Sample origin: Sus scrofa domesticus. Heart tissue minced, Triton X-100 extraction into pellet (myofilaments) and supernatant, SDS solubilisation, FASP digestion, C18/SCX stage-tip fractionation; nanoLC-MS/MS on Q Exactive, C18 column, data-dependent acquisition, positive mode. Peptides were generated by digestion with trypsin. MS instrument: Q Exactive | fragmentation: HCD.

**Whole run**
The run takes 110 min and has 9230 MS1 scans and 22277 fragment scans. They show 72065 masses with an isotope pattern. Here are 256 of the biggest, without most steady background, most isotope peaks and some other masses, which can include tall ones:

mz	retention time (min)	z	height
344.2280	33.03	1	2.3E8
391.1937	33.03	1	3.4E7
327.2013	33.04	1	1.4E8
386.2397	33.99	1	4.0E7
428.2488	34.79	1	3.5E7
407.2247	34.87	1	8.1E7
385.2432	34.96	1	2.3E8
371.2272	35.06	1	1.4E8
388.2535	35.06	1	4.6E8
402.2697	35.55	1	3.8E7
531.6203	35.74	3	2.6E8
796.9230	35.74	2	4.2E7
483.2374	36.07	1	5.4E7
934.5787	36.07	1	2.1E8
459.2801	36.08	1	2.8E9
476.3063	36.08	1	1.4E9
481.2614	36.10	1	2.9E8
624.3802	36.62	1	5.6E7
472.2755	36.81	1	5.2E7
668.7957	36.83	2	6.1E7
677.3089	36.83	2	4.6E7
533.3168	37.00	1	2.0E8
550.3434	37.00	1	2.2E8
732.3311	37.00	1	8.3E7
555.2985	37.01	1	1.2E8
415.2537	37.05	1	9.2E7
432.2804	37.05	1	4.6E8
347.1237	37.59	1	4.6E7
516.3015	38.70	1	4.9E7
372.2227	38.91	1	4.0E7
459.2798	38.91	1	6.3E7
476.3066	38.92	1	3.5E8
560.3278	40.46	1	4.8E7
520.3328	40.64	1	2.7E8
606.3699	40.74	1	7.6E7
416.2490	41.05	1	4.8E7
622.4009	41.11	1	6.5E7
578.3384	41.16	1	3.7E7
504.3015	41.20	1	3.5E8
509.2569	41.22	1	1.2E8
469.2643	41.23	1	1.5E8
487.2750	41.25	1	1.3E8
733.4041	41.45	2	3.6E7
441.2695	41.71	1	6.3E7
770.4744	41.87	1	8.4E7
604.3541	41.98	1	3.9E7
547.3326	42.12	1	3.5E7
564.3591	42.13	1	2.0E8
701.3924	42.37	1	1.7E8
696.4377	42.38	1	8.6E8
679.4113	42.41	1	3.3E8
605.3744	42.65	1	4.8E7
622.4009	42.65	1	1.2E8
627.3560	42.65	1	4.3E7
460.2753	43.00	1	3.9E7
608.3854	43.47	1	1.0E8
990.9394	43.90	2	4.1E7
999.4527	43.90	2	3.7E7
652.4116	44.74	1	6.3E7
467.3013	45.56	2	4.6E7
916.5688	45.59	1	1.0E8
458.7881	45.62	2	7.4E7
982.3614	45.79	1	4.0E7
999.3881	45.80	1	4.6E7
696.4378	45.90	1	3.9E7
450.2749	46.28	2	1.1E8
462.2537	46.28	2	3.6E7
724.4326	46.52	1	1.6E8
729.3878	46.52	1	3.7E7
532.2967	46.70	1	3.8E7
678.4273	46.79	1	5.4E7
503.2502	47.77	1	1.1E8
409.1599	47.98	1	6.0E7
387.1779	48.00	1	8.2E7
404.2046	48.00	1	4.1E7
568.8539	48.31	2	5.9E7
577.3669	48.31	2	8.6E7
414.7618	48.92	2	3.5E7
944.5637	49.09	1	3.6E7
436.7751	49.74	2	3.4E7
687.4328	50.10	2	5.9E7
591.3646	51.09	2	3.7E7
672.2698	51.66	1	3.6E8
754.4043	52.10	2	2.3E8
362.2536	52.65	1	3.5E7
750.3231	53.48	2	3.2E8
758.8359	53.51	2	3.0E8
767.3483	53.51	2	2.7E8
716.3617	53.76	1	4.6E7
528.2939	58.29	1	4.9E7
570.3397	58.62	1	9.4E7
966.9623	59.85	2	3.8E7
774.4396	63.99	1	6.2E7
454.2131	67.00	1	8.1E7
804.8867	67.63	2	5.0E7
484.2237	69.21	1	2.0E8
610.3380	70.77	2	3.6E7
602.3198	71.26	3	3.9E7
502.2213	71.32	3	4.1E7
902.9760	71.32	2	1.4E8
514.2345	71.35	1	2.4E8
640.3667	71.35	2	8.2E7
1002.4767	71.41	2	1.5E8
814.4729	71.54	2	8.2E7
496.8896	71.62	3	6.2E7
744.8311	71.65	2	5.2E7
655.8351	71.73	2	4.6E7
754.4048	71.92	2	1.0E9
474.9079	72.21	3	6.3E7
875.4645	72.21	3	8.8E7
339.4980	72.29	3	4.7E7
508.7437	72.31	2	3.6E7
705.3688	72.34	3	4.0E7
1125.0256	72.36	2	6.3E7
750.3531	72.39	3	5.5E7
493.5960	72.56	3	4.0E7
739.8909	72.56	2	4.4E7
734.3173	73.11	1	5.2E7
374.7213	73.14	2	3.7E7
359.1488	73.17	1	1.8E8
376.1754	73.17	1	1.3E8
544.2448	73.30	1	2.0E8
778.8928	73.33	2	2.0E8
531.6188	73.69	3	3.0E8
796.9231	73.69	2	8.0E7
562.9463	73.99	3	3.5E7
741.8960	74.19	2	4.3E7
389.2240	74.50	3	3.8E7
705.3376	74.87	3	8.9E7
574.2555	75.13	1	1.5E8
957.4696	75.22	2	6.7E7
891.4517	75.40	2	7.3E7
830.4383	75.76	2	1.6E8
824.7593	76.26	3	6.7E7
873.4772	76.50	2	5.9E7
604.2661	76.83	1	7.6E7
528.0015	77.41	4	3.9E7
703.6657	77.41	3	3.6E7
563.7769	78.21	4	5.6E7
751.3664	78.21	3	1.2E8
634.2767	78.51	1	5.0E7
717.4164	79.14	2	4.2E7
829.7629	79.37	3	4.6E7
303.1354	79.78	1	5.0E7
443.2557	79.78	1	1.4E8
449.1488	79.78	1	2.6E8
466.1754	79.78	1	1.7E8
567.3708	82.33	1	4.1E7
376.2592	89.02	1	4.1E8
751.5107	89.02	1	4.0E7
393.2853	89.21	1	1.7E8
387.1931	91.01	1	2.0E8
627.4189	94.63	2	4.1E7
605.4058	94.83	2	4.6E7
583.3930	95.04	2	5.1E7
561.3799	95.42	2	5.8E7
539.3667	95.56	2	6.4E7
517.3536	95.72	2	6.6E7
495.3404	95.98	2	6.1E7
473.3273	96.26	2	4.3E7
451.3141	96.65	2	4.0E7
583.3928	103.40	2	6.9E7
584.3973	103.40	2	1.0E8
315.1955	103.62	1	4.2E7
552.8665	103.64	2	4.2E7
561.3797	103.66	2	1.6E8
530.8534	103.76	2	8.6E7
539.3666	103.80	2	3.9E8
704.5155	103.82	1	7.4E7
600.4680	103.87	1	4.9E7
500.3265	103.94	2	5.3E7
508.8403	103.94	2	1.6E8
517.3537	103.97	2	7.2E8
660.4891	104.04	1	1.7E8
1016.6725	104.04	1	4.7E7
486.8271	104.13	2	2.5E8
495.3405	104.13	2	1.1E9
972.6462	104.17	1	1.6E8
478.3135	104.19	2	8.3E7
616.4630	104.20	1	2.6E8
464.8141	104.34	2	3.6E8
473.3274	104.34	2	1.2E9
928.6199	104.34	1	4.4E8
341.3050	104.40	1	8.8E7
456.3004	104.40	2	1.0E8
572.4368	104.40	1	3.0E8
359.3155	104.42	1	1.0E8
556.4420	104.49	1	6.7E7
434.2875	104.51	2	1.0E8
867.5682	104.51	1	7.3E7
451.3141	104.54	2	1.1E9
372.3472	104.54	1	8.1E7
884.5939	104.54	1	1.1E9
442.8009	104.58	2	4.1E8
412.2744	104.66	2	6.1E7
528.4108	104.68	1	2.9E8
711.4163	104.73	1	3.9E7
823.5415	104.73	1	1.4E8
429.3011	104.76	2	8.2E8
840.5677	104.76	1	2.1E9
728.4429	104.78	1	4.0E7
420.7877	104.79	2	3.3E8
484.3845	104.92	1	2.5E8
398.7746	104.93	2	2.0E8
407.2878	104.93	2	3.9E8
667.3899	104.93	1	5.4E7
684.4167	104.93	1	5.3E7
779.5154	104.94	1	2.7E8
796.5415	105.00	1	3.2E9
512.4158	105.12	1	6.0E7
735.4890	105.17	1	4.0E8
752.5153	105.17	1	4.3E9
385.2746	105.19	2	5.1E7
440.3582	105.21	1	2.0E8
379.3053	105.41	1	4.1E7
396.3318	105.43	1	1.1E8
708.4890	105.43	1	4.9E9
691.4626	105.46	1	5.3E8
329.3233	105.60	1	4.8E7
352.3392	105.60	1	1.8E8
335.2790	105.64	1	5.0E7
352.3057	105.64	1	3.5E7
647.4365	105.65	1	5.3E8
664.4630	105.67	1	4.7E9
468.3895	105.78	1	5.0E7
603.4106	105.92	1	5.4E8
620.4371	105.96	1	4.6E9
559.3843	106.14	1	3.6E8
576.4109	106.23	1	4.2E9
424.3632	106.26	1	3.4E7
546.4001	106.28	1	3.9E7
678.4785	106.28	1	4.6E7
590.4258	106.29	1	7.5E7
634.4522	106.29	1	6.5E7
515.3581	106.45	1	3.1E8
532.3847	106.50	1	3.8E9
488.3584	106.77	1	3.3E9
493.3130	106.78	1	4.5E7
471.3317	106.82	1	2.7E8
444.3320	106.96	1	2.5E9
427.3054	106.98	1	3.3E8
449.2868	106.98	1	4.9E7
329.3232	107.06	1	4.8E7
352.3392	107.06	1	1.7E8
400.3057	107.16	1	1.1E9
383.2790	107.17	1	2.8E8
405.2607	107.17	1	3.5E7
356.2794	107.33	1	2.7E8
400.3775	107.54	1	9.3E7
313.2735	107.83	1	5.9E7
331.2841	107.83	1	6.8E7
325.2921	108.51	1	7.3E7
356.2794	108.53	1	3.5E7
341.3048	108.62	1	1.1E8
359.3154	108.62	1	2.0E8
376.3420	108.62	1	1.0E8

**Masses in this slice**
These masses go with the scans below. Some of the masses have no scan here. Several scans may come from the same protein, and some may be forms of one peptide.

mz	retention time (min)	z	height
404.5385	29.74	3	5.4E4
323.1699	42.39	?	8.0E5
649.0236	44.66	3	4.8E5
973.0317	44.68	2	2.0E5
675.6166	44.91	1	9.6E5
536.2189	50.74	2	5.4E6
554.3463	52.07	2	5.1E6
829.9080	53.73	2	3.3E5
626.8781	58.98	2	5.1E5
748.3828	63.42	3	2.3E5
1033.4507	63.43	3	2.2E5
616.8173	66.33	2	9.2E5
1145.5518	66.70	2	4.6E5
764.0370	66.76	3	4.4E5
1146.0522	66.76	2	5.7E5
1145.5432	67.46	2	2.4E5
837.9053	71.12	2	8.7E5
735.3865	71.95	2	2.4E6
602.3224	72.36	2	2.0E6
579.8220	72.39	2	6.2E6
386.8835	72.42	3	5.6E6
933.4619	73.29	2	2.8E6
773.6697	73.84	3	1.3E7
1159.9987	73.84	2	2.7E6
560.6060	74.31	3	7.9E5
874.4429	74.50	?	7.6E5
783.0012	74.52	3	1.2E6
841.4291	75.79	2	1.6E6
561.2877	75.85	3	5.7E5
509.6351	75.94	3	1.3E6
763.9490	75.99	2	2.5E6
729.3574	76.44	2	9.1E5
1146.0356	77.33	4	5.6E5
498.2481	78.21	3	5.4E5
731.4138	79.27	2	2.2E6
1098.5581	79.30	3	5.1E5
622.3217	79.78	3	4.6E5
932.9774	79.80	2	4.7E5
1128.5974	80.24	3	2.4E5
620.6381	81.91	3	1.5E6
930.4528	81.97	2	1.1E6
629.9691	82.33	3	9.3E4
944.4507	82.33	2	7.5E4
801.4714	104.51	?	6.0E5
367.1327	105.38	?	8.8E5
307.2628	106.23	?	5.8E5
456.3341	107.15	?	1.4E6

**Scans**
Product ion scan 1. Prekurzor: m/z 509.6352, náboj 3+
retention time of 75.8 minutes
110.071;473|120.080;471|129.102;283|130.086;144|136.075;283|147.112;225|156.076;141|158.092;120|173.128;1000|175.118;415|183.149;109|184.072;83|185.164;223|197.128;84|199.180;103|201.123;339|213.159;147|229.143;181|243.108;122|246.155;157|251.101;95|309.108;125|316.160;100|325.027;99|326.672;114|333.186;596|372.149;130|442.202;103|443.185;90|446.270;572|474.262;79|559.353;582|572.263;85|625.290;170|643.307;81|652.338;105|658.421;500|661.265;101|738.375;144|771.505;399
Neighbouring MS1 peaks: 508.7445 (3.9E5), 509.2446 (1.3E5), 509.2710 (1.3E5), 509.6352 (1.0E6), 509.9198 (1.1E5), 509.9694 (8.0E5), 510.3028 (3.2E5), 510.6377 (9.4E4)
Potential peptides:
1. TVAGQDAIIVLLGTR (confident)
Identified fragments: 173.128 [a2] | 333.186 [y3] | 559.353 [y5] | 446.270 [y4] | 658.421 [y6] | 175.118 [y1] | 771.505 [y7] | 201.123 [b2] | 185.164 [internal IV-28] | 625.290 [b7-18] | 213.159 [internal IV] | 738.375 [b8-18] | 372.149 [internal AGQD] | 158.092 [y1-17] | 316.160 [y3-17] | 572.263 [b6] | 643.307 [b7]

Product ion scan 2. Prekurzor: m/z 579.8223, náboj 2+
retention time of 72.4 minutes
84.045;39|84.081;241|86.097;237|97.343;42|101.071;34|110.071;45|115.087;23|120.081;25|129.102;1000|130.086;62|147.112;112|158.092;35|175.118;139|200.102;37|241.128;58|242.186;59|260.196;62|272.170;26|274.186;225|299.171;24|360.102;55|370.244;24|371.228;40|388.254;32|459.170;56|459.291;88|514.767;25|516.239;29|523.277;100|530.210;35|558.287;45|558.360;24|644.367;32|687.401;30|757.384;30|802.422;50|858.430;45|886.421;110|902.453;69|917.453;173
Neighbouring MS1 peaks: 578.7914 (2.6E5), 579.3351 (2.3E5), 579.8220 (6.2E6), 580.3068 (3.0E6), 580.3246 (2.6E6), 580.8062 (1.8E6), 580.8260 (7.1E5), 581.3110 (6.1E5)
Potential peptides:
1. LKDDEVAQLK (confident)
Identified fragments: 129.102 [y1-18] | 84.081 [K-17 immonium] | 86.097 [L/I immonium] | 917.453 [y8] | 147.112 [y1] | 523.277 [y9^2] | 459.291 [y4] | 260.196 [y2] | 130.086 [y1-17] | 242.186 [b2] | 459.170 [internal DDEV] | 360.102 [internal DDE] | 802.422 [y7] | 371.228 [y3-17] | 84.045 [E-18 immonium] | 101.071 [Q immonium] | 388.254 [y3] | 687.401 [y6] | 514.767 [y9-17^2] | 370.244 [y3-18] | 558.360 [y5] | 299.171 [internal VAQ]

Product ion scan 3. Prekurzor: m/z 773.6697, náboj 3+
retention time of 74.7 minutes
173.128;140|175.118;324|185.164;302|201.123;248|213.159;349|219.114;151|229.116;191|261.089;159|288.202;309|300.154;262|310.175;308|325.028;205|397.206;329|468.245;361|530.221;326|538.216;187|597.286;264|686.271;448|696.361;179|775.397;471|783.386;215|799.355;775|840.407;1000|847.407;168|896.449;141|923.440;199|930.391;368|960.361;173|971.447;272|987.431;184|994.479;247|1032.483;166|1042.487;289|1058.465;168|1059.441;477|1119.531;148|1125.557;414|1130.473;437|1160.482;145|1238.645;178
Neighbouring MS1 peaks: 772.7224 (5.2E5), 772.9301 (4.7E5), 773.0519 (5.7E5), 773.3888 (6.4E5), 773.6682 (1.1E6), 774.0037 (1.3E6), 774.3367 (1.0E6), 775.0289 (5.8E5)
Potential peptides:
1. ASSHSTDLMEAM(ox)AMGSVEASYK (fairly confident)
2. ASSHSTDLMEAMAM(ox)GSVEASYK (doubtful)
The fragments leave the site open.
Identified fragments for the leading candidate: 840.407 [y8] | 799.355 [b8] | 1059.441 [b10] | 686.271 [b7] | 1130.473 [b11] | 930.391 [b9] | 468.245 [y4] | 397.206 [y3] | 530.221 [b10^2] | 310.175 [y2] | 1042.487 [y10] | 971.447 [y9] | 597.286 [y5] | 300.154 [internal VEA] | 201.123 [internal DL-28] | 783.386 [y7] | 229.116 [internal DL] | 696.361 [y6] | 261.089 [internal ME]

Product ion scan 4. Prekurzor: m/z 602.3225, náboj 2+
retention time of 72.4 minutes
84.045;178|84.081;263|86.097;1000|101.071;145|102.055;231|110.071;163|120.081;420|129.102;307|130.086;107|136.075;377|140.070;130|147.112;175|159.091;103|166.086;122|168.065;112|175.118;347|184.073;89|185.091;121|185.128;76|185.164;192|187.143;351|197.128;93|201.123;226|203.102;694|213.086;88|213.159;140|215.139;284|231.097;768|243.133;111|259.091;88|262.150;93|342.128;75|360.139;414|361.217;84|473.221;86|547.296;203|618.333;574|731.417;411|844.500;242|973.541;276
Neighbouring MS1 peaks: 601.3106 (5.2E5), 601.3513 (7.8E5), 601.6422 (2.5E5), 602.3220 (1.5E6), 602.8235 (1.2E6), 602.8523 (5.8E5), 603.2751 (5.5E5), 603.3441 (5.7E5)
Potential peptides:
1. TEELIAWVSR (confident)
Identified fragments: 86.097 [L/I immonium] | 231.097 [b2] | 203.102 [a2] | 618.333 [y5] | 360.139 [b3] | 731.417 [y6] | 175.118 [y1] | 215.139 [internal EL-28] | 973.541 [y8] | 844.500 [y7] | 102.055 [E immonium] | 547.296 [y4] | 84.045 [E-18 immonium] | 243.133 [internal EL] | 159.091 [W immonium] | 262.150 [y2] | 213.086 [b2-18] | 259.091 [internal EE] | 473.221 [b4] | 361.217 [y3] | 185.128 [internal IA] | 342.128 [b3-18]

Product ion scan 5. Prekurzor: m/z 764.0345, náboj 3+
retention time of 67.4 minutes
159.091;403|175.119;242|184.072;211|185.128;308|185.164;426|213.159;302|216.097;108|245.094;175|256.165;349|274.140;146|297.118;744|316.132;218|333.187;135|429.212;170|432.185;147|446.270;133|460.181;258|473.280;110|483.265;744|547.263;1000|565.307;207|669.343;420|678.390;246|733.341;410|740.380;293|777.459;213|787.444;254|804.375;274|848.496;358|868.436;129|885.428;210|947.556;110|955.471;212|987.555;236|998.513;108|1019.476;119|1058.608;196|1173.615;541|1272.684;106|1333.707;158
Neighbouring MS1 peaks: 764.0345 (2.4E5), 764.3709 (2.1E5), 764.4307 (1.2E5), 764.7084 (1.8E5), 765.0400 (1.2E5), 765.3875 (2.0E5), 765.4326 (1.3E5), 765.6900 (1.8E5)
Potential peptides:
1. VLEGGDVSGALC(cam)LSQAWPGM(ox)AR (fairly confident)
Identified fragments: 547.263 [y5] | 483.265 [y5-64] | 185.164 [a2] | 669.343 [y6-64] | 733.341 [y6] | 159.091 [W immonium] | 213.159 [b2] | 740.380 [y7-64] | 804.375 [y7] | 175.119 [y1] | 955.471 [y9-64] | 885.428 [b10] | 274.140 [y5^2] | 868.436 [y8-64] | 1019.476 [y9] | 998.513 [b11] | 216.097 [internal SGA]

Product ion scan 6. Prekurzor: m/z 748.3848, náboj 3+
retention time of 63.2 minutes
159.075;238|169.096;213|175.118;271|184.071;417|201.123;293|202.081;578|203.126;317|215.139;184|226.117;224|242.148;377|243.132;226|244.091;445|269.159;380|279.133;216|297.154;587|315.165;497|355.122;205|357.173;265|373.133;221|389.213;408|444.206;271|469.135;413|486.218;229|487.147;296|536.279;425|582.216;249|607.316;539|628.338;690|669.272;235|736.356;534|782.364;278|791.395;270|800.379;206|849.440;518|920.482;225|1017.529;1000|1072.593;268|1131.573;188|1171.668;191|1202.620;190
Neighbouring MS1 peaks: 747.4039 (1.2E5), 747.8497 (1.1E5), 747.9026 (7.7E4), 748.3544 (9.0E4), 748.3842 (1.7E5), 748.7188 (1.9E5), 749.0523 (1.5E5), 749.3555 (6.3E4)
Potential peptides:
1. DIQELNSSLHQADLIDIYR (doubtful)
Identified fragments: 201.123 [a2] | 782.364 [b7-18] | 175.118 [y1] | 357.173 [b3] | 486.218 [b4] | 800.379 [b7]

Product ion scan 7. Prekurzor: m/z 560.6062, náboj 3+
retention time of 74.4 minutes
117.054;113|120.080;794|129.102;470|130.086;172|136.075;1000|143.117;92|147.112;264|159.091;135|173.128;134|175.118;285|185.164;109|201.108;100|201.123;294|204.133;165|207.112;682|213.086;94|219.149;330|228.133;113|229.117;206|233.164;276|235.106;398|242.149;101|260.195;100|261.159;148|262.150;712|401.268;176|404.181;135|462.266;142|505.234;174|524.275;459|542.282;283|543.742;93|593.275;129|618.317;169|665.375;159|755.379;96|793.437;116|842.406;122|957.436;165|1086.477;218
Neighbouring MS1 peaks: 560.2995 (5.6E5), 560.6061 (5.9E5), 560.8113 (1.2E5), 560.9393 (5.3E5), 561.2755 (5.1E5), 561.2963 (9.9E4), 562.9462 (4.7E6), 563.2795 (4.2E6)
Potential peptides:
1. AYIFVEDSHIQDSR (confident)
Identified fragments: 136.075 [Y immonium] | 120.080 [F immonium] | 262.150 [y2] | 207.112 [a2] | 235.106 [b2] | 201.123 [internal VE-28] | 175.118 [y1] | 233.164 [internal IF-28] | 1086.477 [y9] | 229.117 [internal VE] | 505.234 [y4] | 618.317 [y5] | 957.436 [y8] | 261.159 [internal IF] | 593.275 [y10^2] | 842.406 [y7] | 242.149 [internal IQ] | 755.379 [y6] | 543.742 [y9^2]

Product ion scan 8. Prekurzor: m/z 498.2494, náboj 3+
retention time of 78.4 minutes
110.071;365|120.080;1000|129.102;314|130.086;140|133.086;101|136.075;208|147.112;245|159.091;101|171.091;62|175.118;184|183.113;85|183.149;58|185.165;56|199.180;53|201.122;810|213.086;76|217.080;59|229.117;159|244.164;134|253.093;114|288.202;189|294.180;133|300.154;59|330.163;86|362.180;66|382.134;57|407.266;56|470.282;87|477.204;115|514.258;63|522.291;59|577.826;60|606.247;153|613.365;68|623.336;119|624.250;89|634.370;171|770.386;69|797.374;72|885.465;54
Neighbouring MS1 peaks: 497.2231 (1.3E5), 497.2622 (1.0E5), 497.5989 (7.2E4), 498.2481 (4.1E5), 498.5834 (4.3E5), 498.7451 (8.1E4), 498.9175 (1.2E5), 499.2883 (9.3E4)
Potential peptides:
1. EIHDEVFTDLFK (fairly confident)
Identified fragments: 120.080 [F immonium] | 110.071 [H immonium] | 129.102 [y1-18] | 147.112 [y1] | 606.247 [b5-18] | 130.086 [y1-17] | 294.180 [y2] | 623.336 [y5] | 477.204 [b4-18] | 330.163 [internal TDL] | 362.180 [b3-18] | 522.291 [y4] | 382.134 [internal HDE] | 407.266 [y3]

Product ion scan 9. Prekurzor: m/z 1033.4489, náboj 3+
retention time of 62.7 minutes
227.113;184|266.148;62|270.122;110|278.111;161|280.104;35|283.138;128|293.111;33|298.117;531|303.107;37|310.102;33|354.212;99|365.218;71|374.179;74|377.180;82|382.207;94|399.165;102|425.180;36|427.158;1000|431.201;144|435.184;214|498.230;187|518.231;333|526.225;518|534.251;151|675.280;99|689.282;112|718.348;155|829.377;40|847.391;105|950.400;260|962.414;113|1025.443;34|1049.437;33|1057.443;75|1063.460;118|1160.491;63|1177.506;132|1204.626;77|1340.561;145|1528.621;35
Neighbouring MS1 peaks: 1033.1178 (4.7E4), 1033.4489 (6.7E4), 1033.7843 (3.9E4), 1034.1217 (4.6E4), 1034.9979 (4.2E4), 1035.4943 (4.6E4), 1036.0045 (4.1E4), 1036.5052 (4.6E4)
Potential peptides: no peptide assigned

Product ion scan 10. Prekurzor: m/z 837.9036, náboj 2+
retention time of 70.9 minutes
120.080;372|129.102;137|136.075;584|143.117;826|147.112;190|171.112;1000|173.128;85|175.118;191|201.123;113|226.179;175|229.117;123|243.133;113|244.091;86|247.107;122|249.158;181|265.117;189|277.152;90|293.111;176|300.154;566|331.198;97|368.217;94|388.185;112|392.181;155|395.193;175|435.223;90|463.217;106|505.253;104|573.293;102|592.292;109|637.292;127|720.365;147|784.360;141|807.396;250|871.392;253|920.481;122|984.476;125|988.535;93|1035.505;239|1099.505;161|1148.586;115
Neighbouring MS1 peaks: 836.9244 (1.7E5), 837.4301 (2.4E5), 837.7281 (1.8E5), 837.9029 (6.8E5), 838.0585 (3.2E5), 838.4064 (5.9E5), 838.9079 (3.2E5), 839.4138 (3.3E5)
Potential peptides:
1. GLEYLDLSFNQM(ox)TK (confident)
Identified fragments: 171.112 [b2] | 143.117 [a2] | 136.075 [Y immonium] | 300.154 [b3] | 120.080 [F immonium] | 871.392 [y7] | 807.396 [y7-64] | 1035.505 [y9-64] | 147.112 [y1] | 265.117 [internal EY-28] | 249.158 [internal YL-28] | 293.111 [internal EY] | 395.193 [y3] | 1099.505 [y9] | 392.181 [internal YLD] | 720.365 [y6-64] | 784.360 [y6] | 129.102 [y1-18] | 637.292 [y5] | 984.476 [y8] | 229.117 [internal LD] | 920.481 [y8-64] | 1148.586 [y10-64] | 201.123 [internal LS] | 243.133 [internal LE] | 463.217 [b4] | 573.293 [y5-64] | 331.198 [y3-64] | 435.223 [a4] | 277.152 [internal YL] | 173.128 [internal LS-28]

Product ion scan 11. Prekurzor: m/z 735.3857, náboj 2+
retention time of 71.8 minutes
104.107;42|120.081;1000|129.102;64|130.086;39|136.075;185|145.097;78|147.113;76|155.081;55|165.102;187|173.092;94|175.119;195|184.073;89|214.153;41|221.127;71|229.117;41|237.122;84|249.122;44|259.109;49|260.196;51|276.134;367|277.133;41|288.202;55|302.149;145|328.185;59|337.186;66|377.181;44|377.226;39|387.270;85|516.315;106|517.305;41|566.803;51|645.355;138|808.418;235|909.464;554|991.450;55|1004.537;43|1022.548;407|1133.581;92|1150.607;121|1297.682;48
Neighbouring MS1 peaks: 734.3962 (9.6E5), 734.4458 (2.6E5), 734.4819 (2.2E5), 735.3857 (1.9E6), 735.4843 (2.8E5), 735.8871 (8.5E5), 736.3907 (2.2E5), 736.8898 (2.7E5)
Potential peptides:
1. ATFQLTYEEVLR (confident)
Identified fragments: 120.081 [F immonium] | 909.464 [y7] | 1022.548 [y8] | 276.134 [internal FQ] | 808.418 [y6] | 175.119 [y1] | 136.075 [Y immonium] | 302.149 [b3-18] | 645.355 [y5] | 1150.607 [y9] | 516.315 [y4] | 173.092 [b2] | 1133.581 [y9-17] | 387.270 [y3] | 145.097 [a2] | 221.127 [internal TF-28] | 155.081 [b2-18] | 288.202 [y2] | 566.803 [y9-18^2] | 1297.682 [y10] | 249.122 [internal TF] | 377.181 [internal TFQ] | 1004.537 [y8-18] | 229.117 [internal EV]

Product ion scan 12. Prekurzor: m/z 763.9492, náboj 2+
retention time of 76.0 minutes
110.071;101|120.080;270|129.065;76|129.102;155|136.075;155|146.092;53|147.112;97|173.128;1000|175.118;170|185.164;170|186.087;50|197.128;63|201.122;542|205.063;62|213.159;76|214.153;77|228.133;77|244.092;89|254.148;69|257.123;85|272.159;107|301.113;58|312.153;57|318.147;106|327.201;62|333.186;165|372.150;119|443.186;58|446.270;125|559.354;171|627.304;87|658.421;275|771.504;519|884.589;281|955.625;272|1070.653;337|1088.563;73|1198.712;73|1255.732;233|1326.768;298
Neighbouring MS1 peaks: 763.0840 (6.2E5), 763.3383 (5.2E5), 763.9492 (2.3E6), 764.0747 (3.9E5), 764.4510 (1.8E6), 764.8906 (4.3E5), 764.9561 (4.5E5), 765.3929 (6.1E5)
Same neutral mass as scan 1, at another charge and at about the same time. Recurring here: scan 1's b2, y1, y3, y4, y5, y6 and y7.
Potential peptides:
1. TVAGQDAIIVLLGTR (confident)
Identified fragments: 173.128 [a2] | 201.122 [b2] | 771.504 [y7] | 1070.653 [y10] | 1326.768 [y13] | 884.589 [y8] | 658.421 [y6] | 955.625 [y9] | 1255.732 [y12] | 559.354 [y5] | 185.164 [internal IV-28] | 175.118 [y1] | 333.186 [y3] | 446.270 [y4] | 372.150 [internal AGQD] | 272.159 [b3] | 244.092 [internal QD] | 257.123 [internal AGQ] | 228.133 [internal VAG] | 213.159 [internal IV] | 129.065 [internal AG] | 1198.712 [y11] | 254.148 [b3-18] | 301.113 [internal GQD] | 186.087 [internal GQ]

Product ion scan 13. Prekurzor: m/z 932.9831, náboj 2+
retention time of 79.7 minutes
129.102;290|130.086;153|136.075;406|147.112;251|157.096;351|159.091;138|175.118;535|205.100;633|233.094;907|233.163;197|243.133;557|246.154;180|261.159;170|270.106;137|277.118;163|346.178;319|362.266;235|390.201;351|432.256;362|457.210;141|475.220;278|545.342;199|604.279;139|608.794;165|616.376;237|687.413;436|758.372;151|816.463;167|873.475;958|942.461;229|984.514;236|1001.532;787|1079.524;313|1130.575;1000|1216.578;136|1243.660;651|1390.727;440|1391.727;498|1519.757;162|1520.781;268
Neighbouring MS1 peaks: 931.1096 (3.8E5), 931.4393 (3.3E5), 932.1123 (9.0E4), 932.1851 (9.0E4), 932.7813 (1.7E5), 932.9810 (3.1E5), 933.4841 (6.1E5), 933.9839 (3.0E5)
Potential peptides:
1. TMLEFLEQGEAALSVAR (fairly confident)
Identified fragments: 1130.575 [y11] | 873.475 [y9] | 233.094 [b2] | 1001.532 [y10] | 1243.660 [y12] | 205.100 [a2] | 243.133 [internal LE] | 175.118 [y1] | 1391.727 [y13 isotope] | 1390.727 [y13] | 687.413 [y7] | 432.256 [y4] | 390.201 [internal LEF] | 346.178 [b3] | 475.220 [b4] | 616.376 [y6] | 984.514 [y10-17] | 545.342 [y5] | 233.163 [internal FL-28] | 246.154 [y2] | 261.159 [internal FL] | 277.118 [internal EF] | 1519.757 [y14] | 457.210 [b4-18] | 604.279 [b5-18]

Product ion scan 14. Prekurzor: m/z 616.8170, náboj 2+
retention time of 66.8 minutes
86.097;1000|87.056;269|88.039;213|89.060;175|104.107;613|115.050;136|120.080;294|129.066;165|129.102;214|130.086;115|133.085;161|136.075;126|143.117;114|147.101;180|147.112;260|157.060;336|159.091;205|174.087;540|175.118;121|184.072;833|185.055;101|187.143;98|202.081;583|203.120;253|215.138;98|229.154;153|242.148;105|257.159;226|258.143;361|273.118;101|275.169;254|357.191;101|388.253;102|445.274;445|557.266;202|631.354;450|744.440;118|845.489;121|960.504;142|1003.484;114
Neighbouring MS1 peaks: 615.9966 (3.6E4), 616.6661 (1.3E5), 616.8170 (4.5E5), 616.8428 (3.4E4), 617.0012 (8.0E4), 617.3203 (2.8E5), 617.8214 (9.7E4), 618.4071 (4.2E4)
Potential peptides:
1. NSADTLWGIQK (confident)
Identified fragments: 86.097 [L/I immonium] | 184.072 [b2-18] | 202.081 [b2] | 174.087 [a2] | 631.354 [y5] | 445.274 [y4] | 258.143 [y2-17] | 87.056 [a1] | 147.112 [y1] | 275.169 [y2] | 257.159 [y2-18] | 129.102 [y1-18] | 88.039 [D immonium] | 159.091 [W immonium] | 960.504 [y8] | 845.489 [y7] | 744.440 [y6] | 130.086 [y1-17] | 242.148 [internal IQ] | 388.253 [y3] | 185.055 [b2-17] | 273.118 [b3] | 357.191 [internal LWG] | 215.138 [internal TL] | 187.143 [internal TL-28]

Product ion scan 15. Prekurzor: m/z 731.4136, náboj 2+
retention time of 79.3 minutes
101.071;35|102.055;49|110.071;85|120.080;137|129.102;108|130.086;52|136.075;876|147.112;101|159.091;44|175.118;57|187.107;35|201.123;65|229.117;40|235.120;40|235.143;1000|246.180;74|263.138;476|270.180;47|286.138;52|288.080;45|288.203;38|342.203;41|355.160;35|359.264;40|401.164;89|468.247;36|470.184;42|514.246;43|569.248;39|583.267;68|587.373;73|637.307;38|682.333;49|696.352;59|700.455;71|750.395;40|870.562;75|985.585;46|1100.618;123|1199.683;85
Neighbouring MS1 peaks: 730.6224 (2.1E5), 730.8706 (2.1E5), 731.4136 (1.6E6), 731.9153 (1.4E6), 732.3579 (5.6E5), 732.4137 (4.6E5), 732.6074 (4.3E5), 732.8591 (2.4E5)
Potential peptides:
1. VYVDDGLIS(fo)LLVK (fairly confident)
Identified fragments: 235.143 [a2] | 136.075 [Y immonium] | 263.138 [b2] | 1100.618 [y10] | 129.102 [y1-18] | 147.112 [y1] | 401.164 [internal DDGL] | 1199.683 [y11] | 870.562 [y8] | 246.180 [y2] | 587.373 [y5] | 700.455 [y6] | 201.123 [internal IS(fo)-28] | 130.086 [y1-17] | 286.138 [internal DGL] | 985.585 [y9] | 288.080 [internal DDG] | 342.203 [internal LIS(fo)] | 359.264 [y3] | 229.117 [internal IS(fo)]

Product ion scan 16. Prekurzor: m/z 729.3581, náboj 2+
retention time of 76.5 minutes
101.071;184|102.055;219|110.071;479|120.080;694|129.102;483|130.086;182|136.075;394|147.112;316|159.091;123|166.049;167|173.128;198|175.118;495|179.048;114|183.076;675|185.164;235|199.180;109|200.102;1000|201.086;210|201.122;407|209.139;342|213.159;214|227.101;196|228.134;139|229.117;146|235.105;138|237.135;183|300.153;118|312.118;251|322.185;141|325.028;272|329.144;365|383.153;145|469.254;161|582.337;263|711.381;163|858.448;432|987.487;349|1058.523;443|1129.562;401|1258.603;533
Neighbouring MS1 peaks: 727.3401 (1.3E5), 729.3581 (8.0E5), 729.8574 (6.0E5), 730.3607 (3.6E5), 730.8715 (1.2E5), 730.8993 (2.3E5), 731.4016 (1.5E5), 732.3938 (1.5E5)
Potential peptides:
1. AQEAAEFELFFR (confident)
Identified fragments: 200.102 [b2] | 120.080 [F immonium] | 183.076 [b2-17] | 1258.603 [y10] | 175.118 [y1] | 1058.523 [y8] | 858.448 [y6] | 1129.562 [y9] | 329.144 [b3] | 987.487 [y7] | 582.337 [y4] | 312.118 [b3-17] | 102.055 [E immonium] | 201.086 [internal EA] | 101.071 [Q immonium] | 711.381 [y5] | 469.254 [y3] | 383.153 [b4-17] | 322.185 [y2]

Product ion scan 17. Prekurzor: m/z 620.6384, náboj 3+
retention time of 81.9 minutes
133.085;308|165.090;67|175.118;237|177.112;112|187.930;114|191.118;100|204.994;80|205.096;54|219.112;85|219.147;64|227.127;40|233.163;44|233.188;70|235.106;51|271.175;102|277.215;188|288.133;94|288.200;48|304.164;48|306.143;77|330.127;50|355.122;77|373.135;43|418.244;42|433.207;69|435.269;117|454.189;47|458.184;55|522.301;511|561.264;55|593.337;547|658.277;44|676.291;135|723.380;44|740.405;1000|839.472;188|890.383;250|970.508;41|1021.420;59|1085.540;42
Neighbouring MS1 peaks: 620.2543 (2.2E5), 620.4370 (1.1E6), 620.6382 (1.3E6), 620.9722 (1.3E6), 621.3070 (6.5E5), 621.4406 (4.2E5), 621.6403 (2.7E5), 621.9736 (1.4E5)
Potential peptides:
1. FGVEQDVDMVFASFIR (confident)
Identified fragments: 740.405 [y6] | 593.337 [y5] | 522.301 [y4] | 890.383 [b8] | 175.118 [y1] | 839.472 [y7] | 676.291 [b6] | 435.269 [y3] | 271.175 [y2-17] | 191.118 [internal FA-28] | 288.133 [internal FAS-18] | 219.112 [internal FA] | 355.122 [internal EQD-18] | 306.143 [internal FAS] | 433.207 [b4] | 1021.420 [b9] | 561.264 [b5] | 458.184 [internal QDVD] | 205.096 [b2] | 235.106 [internal SF] | 330.127 [internal DVD] | 288.200 [y2] | 304.164 [b3] | 723.380 [y6-17] | 658.277 [b6-18] | 373.135 [internal EQD] | 1085.540 [y9] | 418.244 [y3-17] | 970.508 [y8]

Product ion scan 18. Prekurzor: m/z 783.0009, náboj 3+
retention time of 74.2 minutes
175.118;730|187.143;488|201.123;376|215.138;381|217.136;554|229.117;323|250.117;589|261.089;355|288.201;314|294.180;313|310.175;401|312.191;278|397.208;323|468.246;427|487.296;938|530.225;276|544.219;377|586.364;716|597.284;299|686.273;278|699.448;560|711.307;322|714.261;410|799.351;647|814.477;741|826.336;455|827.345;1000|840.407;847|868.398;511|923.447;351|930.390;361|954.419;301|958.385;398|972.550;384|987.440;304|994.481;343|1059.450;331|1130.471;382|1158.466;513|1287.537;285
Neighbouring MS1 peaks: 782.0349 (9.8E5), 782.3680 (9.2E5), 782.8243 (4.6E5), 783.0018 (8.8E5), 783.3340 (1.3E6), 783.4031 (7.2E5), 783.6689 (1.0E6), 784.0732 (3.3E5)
Potential peptides:
1. AS(fo)SHSTDLMEAMAM(ox)GSVEASYK (doubtful)
2. ASS(fo)HSTDLMEAMAM(ox)GSVEASYK (doubtful)
3. ASSHS(fo)TDLMEAMAM(ox)GSVEASYK (doubtful)
4. ASSHST(fo)DLMEAMAM(ox)GSVEASYK (doubtful)
The fragments leave the site open.
Identified fragments for the leading candidate: 827.345 [b8] | 840.407 [y8] | 799.351 [a8] | 1158.466 [b11] | 468.246 [y4] | 714.261 [b7] | 310.175 [y2] | 958.385 [b9] | 1130.471 [a11] | 544.219 [b10^2] | 930.390 [a9] | 923.447 [y9-64] | 994.481 [y10-64] | 397.208 [y3] | 987.440 [y9] | 597.284 [y5] | 686.273 [a7]

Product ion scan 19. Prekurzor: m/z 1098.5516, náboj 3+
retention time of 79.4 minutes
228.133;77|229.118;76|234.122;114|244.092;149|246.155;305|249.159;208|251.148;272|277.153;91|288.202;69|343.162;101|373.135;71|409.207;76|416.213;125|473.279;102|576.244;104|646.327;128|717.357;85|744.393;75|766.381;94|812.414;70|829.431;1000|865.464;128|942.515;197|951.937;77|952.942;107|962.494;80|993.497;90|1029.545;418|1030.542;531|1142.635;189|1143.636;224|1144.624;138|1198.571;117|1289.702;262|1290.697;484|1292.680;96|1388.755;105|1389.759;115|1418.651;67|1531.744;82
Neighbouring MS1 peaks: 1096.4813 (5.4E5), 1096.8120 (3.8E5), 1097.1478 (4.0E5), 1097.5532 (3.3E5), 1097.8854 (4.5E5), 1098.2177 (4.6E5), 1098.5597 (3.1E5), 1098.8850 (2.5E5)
Potential peptides:
1. IHPVSTMVQGM(ox)YGIENEVFLSLPC(cam)VLNAR isolated at M+3 (fairly confident)
Identified fragments: 829.431 [y7] | 1030.542 [y9 isotope] | 1290.697 [y11 isotope] | 1029.545 [y9] | 246.155 [y2] | 251.148 [b2] | 1289.702 [y11] | 1143.636 [y10 isotope] | 942.515 [y8] | 1142.635 [y10] | 244.092 [internal EN] | 865.464 [b8] | 1389.759 [y12 isotope] | 1388.755 [y12] | 473.279 [y4] | 343.162 [internal NEV] | 766.381 [b7] | 951.937 [b17^2] | 228.133 [internal VQ] | 229.118 [internal EV] | 373.135 [internal ENE] | 812.414 [y7-17]

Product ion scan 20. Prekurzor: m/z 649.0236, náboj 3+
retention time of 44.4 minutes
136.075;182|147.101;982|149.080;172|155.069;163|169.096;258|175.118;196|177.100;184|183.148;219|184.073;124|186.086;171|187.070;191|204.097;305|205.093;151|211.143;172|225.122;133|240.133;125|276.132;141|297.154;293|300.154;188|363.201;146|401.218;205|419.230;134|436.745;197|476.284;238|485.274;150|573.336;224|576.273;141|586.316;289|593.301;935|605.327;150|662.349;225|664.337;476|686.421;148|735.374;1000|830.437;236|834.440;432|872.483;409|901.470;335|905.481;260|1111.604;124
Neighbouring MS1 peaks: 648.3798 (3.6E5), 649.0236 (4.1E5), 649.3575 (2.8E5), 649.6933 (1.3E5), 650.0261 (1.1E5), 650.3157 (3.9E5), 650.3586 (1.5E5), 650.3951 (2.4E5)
Potential peptides:
1. PLPPPAIEGPAAVAAPAYSR (confident)
Identified fragments: 735.374 [y7] | 593.301 [y5] | 664.337 [y6] | 834.440 [y8] | 872.483 [b9] | 297.154 [y5^2] | 905.481 [y9] | 169.096 [internal PA] | 476.284 [internal PPPAI] | 573.336 [b6] | 183.148 [a2] | 175.118 [y1] | 187.070 [internal EG] | 300.154 [internal IEG] | 136.075 [Y immonium] | 211.143 [b2] | 605.327 [internal PPPAIE] | 686.421 [b7] | 363.201 [internal PPPA] | 576.273 [y5-17] | 240.133 [internal PAA] | 1111.604 [b12]

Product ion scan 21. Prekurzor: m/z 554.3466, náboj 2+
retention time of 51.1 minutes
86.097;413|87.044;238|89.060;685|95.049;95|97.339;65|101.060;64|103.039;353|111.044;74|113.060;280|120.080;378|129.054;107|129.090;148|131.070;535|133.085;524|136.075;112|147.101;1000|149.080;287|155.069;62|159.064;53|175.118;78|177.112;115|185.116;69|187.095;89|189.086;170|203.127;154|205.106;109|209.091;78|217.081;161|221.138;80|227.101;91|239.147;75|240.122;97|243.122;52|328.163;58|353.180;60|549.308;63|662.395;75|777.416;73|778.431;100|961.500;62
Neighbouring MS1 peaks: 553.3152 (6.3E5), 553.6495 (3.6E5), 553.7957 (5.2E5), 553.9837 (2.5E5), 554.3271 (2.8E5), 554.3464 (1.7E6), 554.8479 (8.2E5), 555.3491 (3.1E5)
Potential peptides: unidentified

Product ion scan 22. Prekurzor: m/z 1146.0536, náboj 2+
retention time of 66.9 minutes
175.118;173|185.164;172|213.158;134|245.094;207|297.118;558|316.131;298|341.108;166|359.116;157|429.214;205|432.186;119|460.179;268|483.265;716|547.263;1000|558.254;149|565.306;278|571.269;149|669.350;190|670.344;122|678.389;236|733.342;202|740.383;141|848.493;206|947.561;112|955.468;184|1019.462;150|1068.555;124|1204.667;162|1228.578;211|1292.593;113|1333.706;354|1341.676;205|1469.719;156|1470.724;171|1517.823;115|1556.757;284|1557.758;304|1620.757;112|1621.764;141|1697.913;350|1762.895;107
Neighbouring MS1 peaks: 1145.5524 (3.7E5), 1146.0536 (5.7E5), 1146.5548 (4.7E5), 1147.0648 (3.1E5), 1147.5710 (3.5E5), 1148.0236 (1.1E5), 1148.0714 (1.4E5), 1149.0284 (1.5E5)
Potential peptides:
1. VLEGGDVSGALC(cam)LSQAWP(ox)GMAR isolated at M+1 (tentative)
2. VLEGGDVSGALC(cam)LSQAWPGM(ox)AR isolated at M+1 (tentative)
The fragments leave the site open.
Identified fragments for the leading candidate: 547.263 [y5] | 1557.758 [b16] | 733.342 [y6] | 175.118 [y1] | 185.164 [a2] | 359.116 [internal EGGD] | 1019.462 [y9] | 571.269 [b6] | 1621.764 [y15 isotope] | 213.158 [b2] | 670.344 [b7] | 1292.593 [y11] | 1620.757 [y15]

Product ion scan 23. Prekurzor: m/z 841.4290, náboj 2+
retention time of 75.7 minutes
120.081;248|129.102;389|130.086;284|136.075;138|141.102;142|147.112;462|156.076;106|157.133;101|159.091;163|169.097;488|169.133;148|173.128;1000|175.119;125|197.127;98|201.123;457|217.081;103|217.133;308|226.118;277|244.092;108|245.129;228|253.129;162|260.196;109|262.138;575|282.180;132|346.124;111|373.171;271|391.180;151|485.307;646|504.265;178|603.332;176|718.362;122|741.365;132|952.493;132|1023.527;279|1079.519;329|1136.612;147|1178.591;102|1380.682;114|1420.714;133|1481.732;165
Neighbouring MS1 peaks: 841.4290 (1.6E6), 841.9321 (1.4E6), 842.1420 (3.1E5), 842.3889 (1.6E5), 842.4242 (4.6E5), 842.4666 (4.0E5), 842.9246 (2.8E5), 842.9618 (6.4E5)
Potential peptides:
1. SLTDELALVDVLEDK plus a sodium ion in place of a proton (+21.982 Da), site not determined (fairly confident)
Identified fragments: 173.128 [a2] | 262.138 [y2] | 147.112 [y1] | 201.123 [b2] | 129.102 [y1-18] | 1079.519 [b10] | 130.086 [y1-17] | 1023.527 [y9] | 373.171 [y3-18] | 504.265 [y4] | 603.332 [y5] | 1481.732 [y13] | 391.180 [y3] | 1136.612 [y10] | 1420.714 [b13] | 952.493 [y8] | 741.365 [y13^2] | 1380.682 [y12] | 346.124 [internal TDE] | 217.081 [internal TD] | 1178.591 [b11]

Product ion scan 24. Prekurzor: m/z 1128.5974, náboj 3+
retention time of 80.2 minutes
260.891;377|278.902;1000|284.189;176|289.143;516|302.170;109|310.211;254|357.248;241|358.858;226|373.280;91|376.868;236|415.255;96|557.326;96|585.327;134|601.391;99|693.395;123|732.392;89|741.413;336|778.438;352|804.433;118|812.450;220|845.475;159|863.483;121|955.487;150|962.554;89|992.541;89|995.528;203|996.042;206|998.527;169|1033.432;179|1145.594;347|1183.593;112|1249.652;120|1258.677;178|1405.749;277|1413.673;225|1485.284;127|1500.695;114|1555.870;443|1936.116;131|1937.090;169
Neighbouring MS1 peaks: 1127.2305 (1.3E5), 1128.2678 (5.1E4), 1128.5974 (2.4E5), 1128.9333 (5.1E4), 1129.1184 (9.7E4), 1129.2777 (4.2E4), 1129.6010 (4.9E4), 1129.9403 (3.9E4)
Potential peptides: unknown

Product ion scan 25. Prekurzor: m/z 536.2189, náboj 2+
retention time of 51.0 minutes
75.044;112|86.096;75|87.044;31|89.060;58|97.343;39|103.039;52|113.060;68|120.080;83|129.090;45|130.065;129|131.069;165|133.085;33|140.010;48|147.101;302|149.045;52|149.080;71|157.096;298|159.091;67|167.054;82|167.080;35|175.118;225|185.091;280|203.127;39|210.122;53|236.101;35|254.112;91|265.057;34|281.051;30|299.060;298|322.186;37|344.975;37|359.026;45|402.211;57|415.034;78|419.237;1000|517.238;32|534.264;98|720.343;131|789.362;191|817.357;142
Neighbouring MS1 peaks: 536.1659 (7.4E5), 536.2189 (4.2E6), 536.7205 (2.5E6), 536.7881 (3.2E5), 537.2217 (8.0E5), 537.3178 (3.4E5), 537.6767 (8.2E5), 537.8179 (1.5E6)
Potential peptides:
1. SPS(ph)WDPFR (leaning)
2. S(ph)PSWDPFR (doubtful)
The fragments leave the site open.
Identified fragments for the leading candidate: 419.237 [y3] | 157.096 [a2] | 185.091 [b2] | 175.118 [y1] | 789.362 [y6-98] | 720.343 [y5] | 534.264 [y4] | 254.112 [b3-98] | 120.080 [F immonium] | 159.091 [W immonium] | 402.211 [y3-17] | 322.186 [y2] | 167.080 [b2-18] | 265.057 [internal PS(ph)] | 517.238 [y4-17]

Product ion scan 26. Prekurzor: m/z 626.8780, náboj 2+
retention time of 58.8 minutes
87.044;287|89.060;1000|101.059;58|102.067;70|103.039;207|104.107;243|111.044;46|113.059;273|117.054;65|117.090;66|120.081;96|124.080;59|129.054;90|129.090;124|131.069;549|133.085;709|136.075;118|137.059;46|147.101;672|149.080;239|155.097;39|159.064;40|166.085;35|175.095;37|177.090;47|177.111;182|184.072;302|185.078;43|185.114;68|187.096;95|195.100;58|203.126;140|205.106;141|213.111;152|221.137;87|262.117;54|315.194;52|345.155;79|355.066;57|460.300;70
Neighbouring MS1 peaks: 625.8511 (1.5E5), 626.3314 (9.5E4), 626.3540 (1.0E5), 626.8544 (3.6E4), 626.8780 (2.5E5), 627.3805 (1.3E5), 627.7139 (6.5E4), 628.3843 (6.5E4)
Potential peptides: no peptide assigned

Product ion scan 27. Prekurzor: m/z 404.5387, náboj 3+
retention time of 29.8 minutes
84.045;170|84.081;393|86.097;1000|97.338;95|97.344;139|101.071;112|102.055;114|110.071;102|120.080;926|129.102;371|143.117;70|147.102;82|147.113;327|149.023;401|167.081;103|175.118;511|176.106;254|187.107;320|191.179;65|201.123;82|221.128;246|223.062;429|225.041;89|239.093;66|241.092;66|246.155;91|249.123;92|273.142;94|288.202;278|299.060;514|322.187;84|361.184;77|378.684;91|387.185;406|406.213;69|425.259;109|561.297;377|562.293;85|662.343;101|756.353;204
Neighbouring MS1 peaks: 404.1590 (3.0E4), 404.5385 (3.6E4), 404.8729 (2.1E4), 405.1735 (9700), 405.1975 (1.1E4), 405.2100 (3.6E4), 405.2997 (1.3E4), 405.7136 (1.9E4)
Potential peptides:
1. LQDVTDDHIR (tentative)
Identified fragments: 86.097 [L/I immonium] | 175.118 [y1] | 288.202 [y2] | 756.353 [y6] | 84.045 [Q-17 immonium] | 101.071 [Q immonium] | 425.259 [y3] | 110.071 [H immonium] | 378.684 [y6^2]

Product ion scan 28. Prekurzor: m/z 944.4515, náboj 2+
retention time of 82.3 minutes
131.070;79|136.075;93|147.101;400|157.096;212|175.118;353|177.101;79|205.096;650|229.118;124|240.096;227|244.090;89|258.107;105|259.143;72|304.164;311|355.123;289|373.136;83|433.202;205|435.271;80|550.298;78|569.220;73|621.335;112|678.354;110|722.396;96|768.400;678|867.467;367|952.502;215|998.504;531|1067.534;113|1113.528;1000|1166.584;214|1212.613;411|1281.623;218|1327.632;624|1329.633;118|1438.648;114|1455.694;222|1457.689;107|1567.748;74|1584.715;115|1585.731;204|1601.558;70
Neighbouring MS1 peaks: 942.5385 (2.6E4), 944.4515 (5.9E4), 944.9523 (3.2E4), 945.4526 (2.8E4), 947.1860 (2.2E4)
Relative to scan 17, this peptide measures about 28.00 Da heavier. Shared peaks include that scan's b2, b3, b4, y1 and y3. Shifted by that mass: that scan's y4 to 550.298, y5 to 621.335, y6 to 768.400, y7 to 867.467, y8 to 998.504.
Potential peptides:
1. FGVEQDVDMVFAS(fo)FIR (fairly confident)
Identified fragments: 1113.528 [y9] | 768.400 [y6] | 205.096 [b2] | 1327.632 [y11] | 998.504 [y8] | 1212.613 [y10] | 867.467 [y7] | 175.118 [y1] | 304.164 [b3] | 355.123 [internal EQD-18] | 240.096 [internal EQ-18] | 1455.694 [y12] | 157.096 [internal GV] | 433.202 [b4] | 1585.731 [y13 isotope] | 229.118 [internal VE] | 1584.715 [y13] | 1438.648 [y12-17] | 621.335 [y5] | 258.107 [internal EQ] | 244.090 [internal QD] | 373.136 [internal EQD] | 435.271 [y3] | 177.101 [a2] | 550.298 [y4]

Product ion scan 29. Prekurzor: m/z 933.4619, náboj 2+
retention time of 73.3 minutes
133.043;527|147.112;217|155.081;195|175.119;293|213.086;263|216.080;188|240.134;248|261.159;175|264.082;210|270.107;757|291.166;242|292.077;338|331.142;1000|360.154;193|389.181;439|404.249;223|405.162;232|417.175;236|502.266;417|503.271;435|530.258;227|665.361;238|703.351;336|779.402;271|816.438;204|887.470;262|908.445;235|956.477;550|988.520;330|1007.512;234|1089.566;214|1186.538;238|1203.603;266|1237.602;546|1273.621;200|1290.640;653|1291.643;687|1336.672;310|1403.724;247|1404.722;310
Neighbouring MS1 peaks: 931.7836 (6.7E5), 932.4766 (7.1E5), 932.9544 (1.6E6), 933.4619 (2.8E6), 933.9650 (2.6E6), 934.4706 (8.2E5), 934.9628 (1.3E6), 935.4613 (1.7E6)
Potential peptides:
1. GPDFLVTEVENGGFLGSK (fairly confident)
Identified fragments: 270.107 [b3] | 1237.602 [y12] | 389.181 [a4] | 502.266 [a5] | 1336.672 [y13] | 779.402 [y8] | 291.166 [y3] | 665.361 [y7] | 417.175 [b4] | 908.445 [y9] | 1007.512 [y10] | 530.258 [b5] | 404.249 [y4] | 147.112 [y1] | 155.081 [b2] | 360.154 [internal PDF]
Likely co-fragmented peptide: AVC(cam)MLSNTTAIAEAWAR, charge 2, m/z 932.95; its peaks: 175.119 [y1] | 331.142 [b3] | 503.271 [y4] | 703.351 [y6] | 816.438 [y7] | 887.470 [y8] | 988.520 [y9] | 1089.566 [y10] | 1203.603 [y11] | 1290.640 [y12] | 1403.724 [y13]

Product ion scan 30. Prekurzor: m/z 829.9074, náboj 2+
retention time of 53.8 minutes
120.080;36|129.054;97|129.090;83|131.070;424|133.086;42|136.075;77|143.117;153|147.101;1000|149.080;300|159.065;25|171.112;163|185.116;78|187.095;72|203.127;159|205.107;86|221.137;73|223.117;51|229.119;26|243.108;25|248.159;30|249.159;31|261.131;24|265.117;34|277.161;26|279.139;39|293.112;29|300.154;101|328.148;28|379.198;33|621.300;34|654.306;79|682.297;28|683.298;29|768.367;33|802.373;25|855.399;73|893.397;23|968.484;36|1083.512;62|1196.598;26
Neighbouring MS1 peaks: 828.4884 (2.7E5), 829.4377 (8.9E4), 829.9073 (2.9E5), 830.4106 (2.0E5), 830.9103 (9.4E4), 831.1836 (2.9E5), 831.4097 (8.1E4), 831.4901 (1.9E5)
Compared with scan 10, the neutral mass is about 15.99 Da lighter. Shared peaks include scan 10's b2 and b3. Moved by the same mass: that scan's y3 to 379.198, y5 to 621.300, y6 to 768.367, y7 to 855.399, y8 to 968.484.
Potential peptides:
1. GLEYLDLSFNQMTK (confident)
Identified fragments: 171.112 [b2] | 143.117 [a2] | 300.154 [b3] | 136.075 [Y immonium] | 855.399 [y7] | 1083.512 [y9] | 120.080 [F immonium] | 968.484 [y8] | 621.300 [y5] | 768.367 [y6] | 379.198 [y3] | 248.159 [y2] | 1196.598 [y10]

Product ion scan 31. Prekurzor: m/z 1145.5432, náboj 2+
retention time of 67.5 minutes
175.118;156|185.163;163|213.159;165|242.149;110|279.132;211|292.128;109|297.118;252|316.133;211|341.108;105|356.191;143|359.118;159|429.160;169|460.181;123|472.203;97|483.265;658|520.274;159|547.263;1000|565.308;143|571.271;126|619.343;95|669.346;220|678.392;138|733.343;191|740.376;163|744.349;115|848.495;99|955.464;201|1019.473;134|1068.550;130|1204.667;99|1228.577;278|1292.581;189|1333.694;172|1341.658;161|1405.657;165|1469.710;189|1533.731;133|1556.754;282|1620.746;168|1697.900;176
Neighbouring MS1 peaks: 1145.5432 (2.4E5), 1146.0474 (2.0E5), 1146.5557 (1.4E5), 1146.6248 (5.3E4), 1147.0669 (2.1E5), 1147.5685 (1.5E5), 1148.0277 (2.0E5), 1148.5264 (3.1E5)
The same neutral mass as scan 5, in a different charge state and at about the same time. Shared peaks include scan 5's b2, y1, y5, y6 and y9.
Potential peptides:
1. VLEGGDVSGALC(cam)LSQAWPGM(ox)AR (fairly confident)
Identified fragments: 547.263 [y5] | 483.265 [y5-64] | 1556.754 [y15-64] | 1228.577 [y11-64] | 669.346 [y6-64] | 955.464 [y9-64] | 733.343 [y6] | 1469.710 [b15-17] | 1292.581 [y11] | 1620.746 [y15] | 213.159 [b2] | 1405.657 [y12] | 185.163 [a2] | 740.376 [y7-64] | 359.118 [internal EGGD] | 175.118 [y1] | 1019.473 [y9] | 1533.731 [y14] | 1068.550 [y10-64] | 571.271 [b6] | 242.149 [internal GAL]

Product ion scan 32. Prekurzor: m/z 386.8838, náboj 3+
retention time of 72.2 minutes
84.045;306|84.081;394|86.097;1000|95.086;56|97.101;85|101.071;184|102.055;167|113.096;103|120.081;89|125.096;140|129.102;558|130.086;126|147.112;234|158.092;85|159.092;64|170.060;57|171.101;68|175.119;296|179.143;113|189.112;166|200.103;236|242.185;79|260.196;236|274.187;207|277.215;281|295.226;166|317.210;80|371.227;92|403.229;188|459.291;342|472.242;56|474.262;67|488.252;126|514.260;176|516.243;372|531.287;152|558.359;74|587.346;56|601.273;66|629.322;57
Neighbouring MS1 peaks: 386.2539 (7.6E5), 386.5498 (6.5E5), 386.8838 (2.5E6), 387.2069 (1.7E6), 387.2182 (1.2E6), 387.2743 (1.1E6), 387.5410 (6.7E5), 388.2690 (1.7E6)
Same neutral mass as scan 2, in a different charge state and at about the same time. Shared peaks include that scan's b2, y1, y2, y4 and y5.
Potential peptides:
1. LKDDEVAQLK (confident)
Identified fragments: 86.097 [L/I immonium] | 129.102 [y1-18] | 84.081 [K-17 immonium] | 459.291 [y4] | 84.045 [E-18 immonium] | 260.196 [y2] | 147.112 [y1] | 101.071 [Q immonium] | 102.055 [E immonium] | 130.086 [y1-17] | 371.227 [y3-17] | 242.185 [b2] | 558.359 [y5] | 472.242 [b4]

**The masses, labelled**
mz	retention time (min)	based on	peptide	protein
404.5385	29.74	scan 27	LQDVTDDHIR (uncertain)	BLVRB, if the peptide is right
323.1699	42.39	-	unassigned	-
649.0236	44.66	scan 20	PLPPPAIEGPAAVAAPAYSR	HSPB1
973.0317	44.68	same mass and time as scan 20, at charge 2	PLPPPAIEGPAAVAAPAYSR	HSPB1
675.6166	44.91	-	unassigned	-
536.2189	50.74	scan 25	SPS(ph)WDPFR (site uncertain)	HSPB1
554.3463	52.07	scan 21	unassigned	-
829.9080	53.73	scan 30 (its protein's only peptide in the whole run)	GLEYLDLSFNQMTK	LUM (rests on one peptide)
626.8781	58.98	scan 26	unassigned	-
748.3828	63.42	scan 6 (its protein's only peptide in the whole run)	DIQELNSSLHQADLIDIYR (only a guess)	RNA-directed DNA polymerase (A0A8D1EQ58), if the peptide is right (rests on one peptide)
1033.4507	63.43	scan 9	unassigned	-
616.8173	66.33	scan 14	NSADTLWGIQK	LDHB
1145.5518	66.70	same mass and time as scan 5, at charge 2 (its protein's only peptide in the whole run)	VLEGGDVSGALC(cam)LSQAWPGM(ox)AR	ACSS1 (rests on one peptide)
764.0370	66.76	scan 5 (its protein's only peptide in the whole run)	VLEGGDVSGALC(cam)LSQAWPGM(ox)AR	ACSS1 (rests on one peptide)
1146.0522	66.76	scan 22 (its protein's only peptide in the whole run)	VLEGGDVSGALC(cam)LSQAWP(ox)GMAR isolated at M+1 (site uncertain)	ACSS1 (rests on one peptide)
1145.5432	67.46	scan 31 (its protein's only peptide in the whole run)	VLEGGDVSGALC(cam)LSQAWPGM(ox)AR	ACSS1 (rests on one peptide)
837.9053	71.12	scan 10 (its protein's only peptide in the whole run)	GLEYLDLSFNQM(ox)TK	LUM (rests on one peptide)
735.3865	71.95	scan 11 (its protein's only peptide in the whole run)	ATFQLTYEEVLR	ITIH1 (rests on one peptide)
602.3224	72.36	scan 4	TEELIAWVSR	FAHD2A
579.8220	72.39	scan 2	LKDDEVAQLK	LDHB
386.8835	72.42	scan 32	LKDDEVAQLK	LDHB
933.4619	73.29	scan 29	GPDFLVTEVENGGFLGSK	PKM
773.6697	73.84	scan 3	ASSHSTDLMEAM(ox)AMGSVEASYK (site uncertain)	PKM
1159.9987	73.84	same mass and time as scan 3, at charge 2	ASSHSTDLMEAM(ox)AMGSVEASYK (site uncertain)	PKM
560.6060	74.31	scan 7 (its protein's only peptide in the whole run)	AYIFVEDSHIQDSR	PZP (rests on one peptide)
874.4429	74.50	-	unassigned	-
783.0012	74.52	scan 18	AS(fo)SHSTDLMEAMAM(ox)GSVEASYK (only a guess)	PKM, if the peptide is right
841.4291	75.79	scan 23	SLTDELALVDVLEDK + a sodium ion in place of a proton (+21.982 Da) (site open)	LDHB
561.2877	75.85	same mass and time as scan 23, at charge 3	SLTDELALVDVLEDK plus a sodium ion in place of a proton (+21.982 Da), site not determined	LDHB
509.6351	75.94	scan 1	TVAGQDAIIVLLGTR	BLVRB
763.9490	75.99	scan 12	TVAGQDAIIVLLGTR	BLVRB
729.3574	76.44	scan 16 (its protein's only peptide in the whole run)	AQEAAEFELFFR	NAPRT (rests on one peptide)
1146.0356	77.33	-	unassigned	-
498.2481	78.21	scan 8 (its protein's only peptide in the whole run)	EIHDEVFTDLFK	PPP1R3A (rests on one peptide)
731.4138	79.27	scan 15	VYVDDGLIS(fo)LLVK	PKM
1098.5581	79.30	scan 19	IHPVSTMVQGM(ox)YGIENEVFLSLPC(cam)VLNAR isolated at M+3	LDHB
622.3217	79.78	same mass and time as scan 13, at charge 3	TMLEFLEQGEAALSVAR	FAHD2A
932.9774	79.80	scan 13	TMLEFLEQGEAALSVAR	FAHD2A
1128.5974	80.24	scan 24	unassigned	-
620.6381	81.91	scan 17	FGVEQDVDMVFASFIR	PKM
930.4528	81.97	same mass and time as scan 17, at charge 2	FGVEQDVDMVFASFIR	PKM
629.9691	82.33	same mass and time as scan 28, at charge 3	FGVEQDVDMVFAS(fo)FIR	PKM
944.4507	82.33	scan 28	FGVEQDVDMVFAS(fo)FIR	PKM
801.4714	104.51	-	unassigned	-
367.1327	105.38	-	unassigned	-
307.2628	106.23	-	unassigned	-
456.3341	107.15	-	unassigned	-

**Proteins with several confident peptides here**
- Scans 2, 14, 19, 23 and 32: 4 peptides of L-lactate dehydrogenase B chain (LDHB, P00336). These scans cover residues 44-58, 271-299 and 309-329 of its 334 residues.
- Scans 3, 15, 17, 28 and 29: 4 peptides of Multifunctional fusion protein (PKM, A0A8D0Y5R0). These scans cover residues 780-792, 795-812, 837-852 and 1007-1028 of its 1137 residues. Scan 18 may belong here too.
- Scans 4 and 13: 2 peptides of Fumarylacetoacetate hydrolase domain-containing protein 2 (FAHD2A, A0A8D0XGB3). These scans cover residues 64-80 and 255-264 of its 332 residues.
- Scans 20 and 25: 2 peptides of Heat shock protein beta-1 (HSPB1, Q5S1U1). These scans cover residues 13-20 and 58-77 of its 207 residues.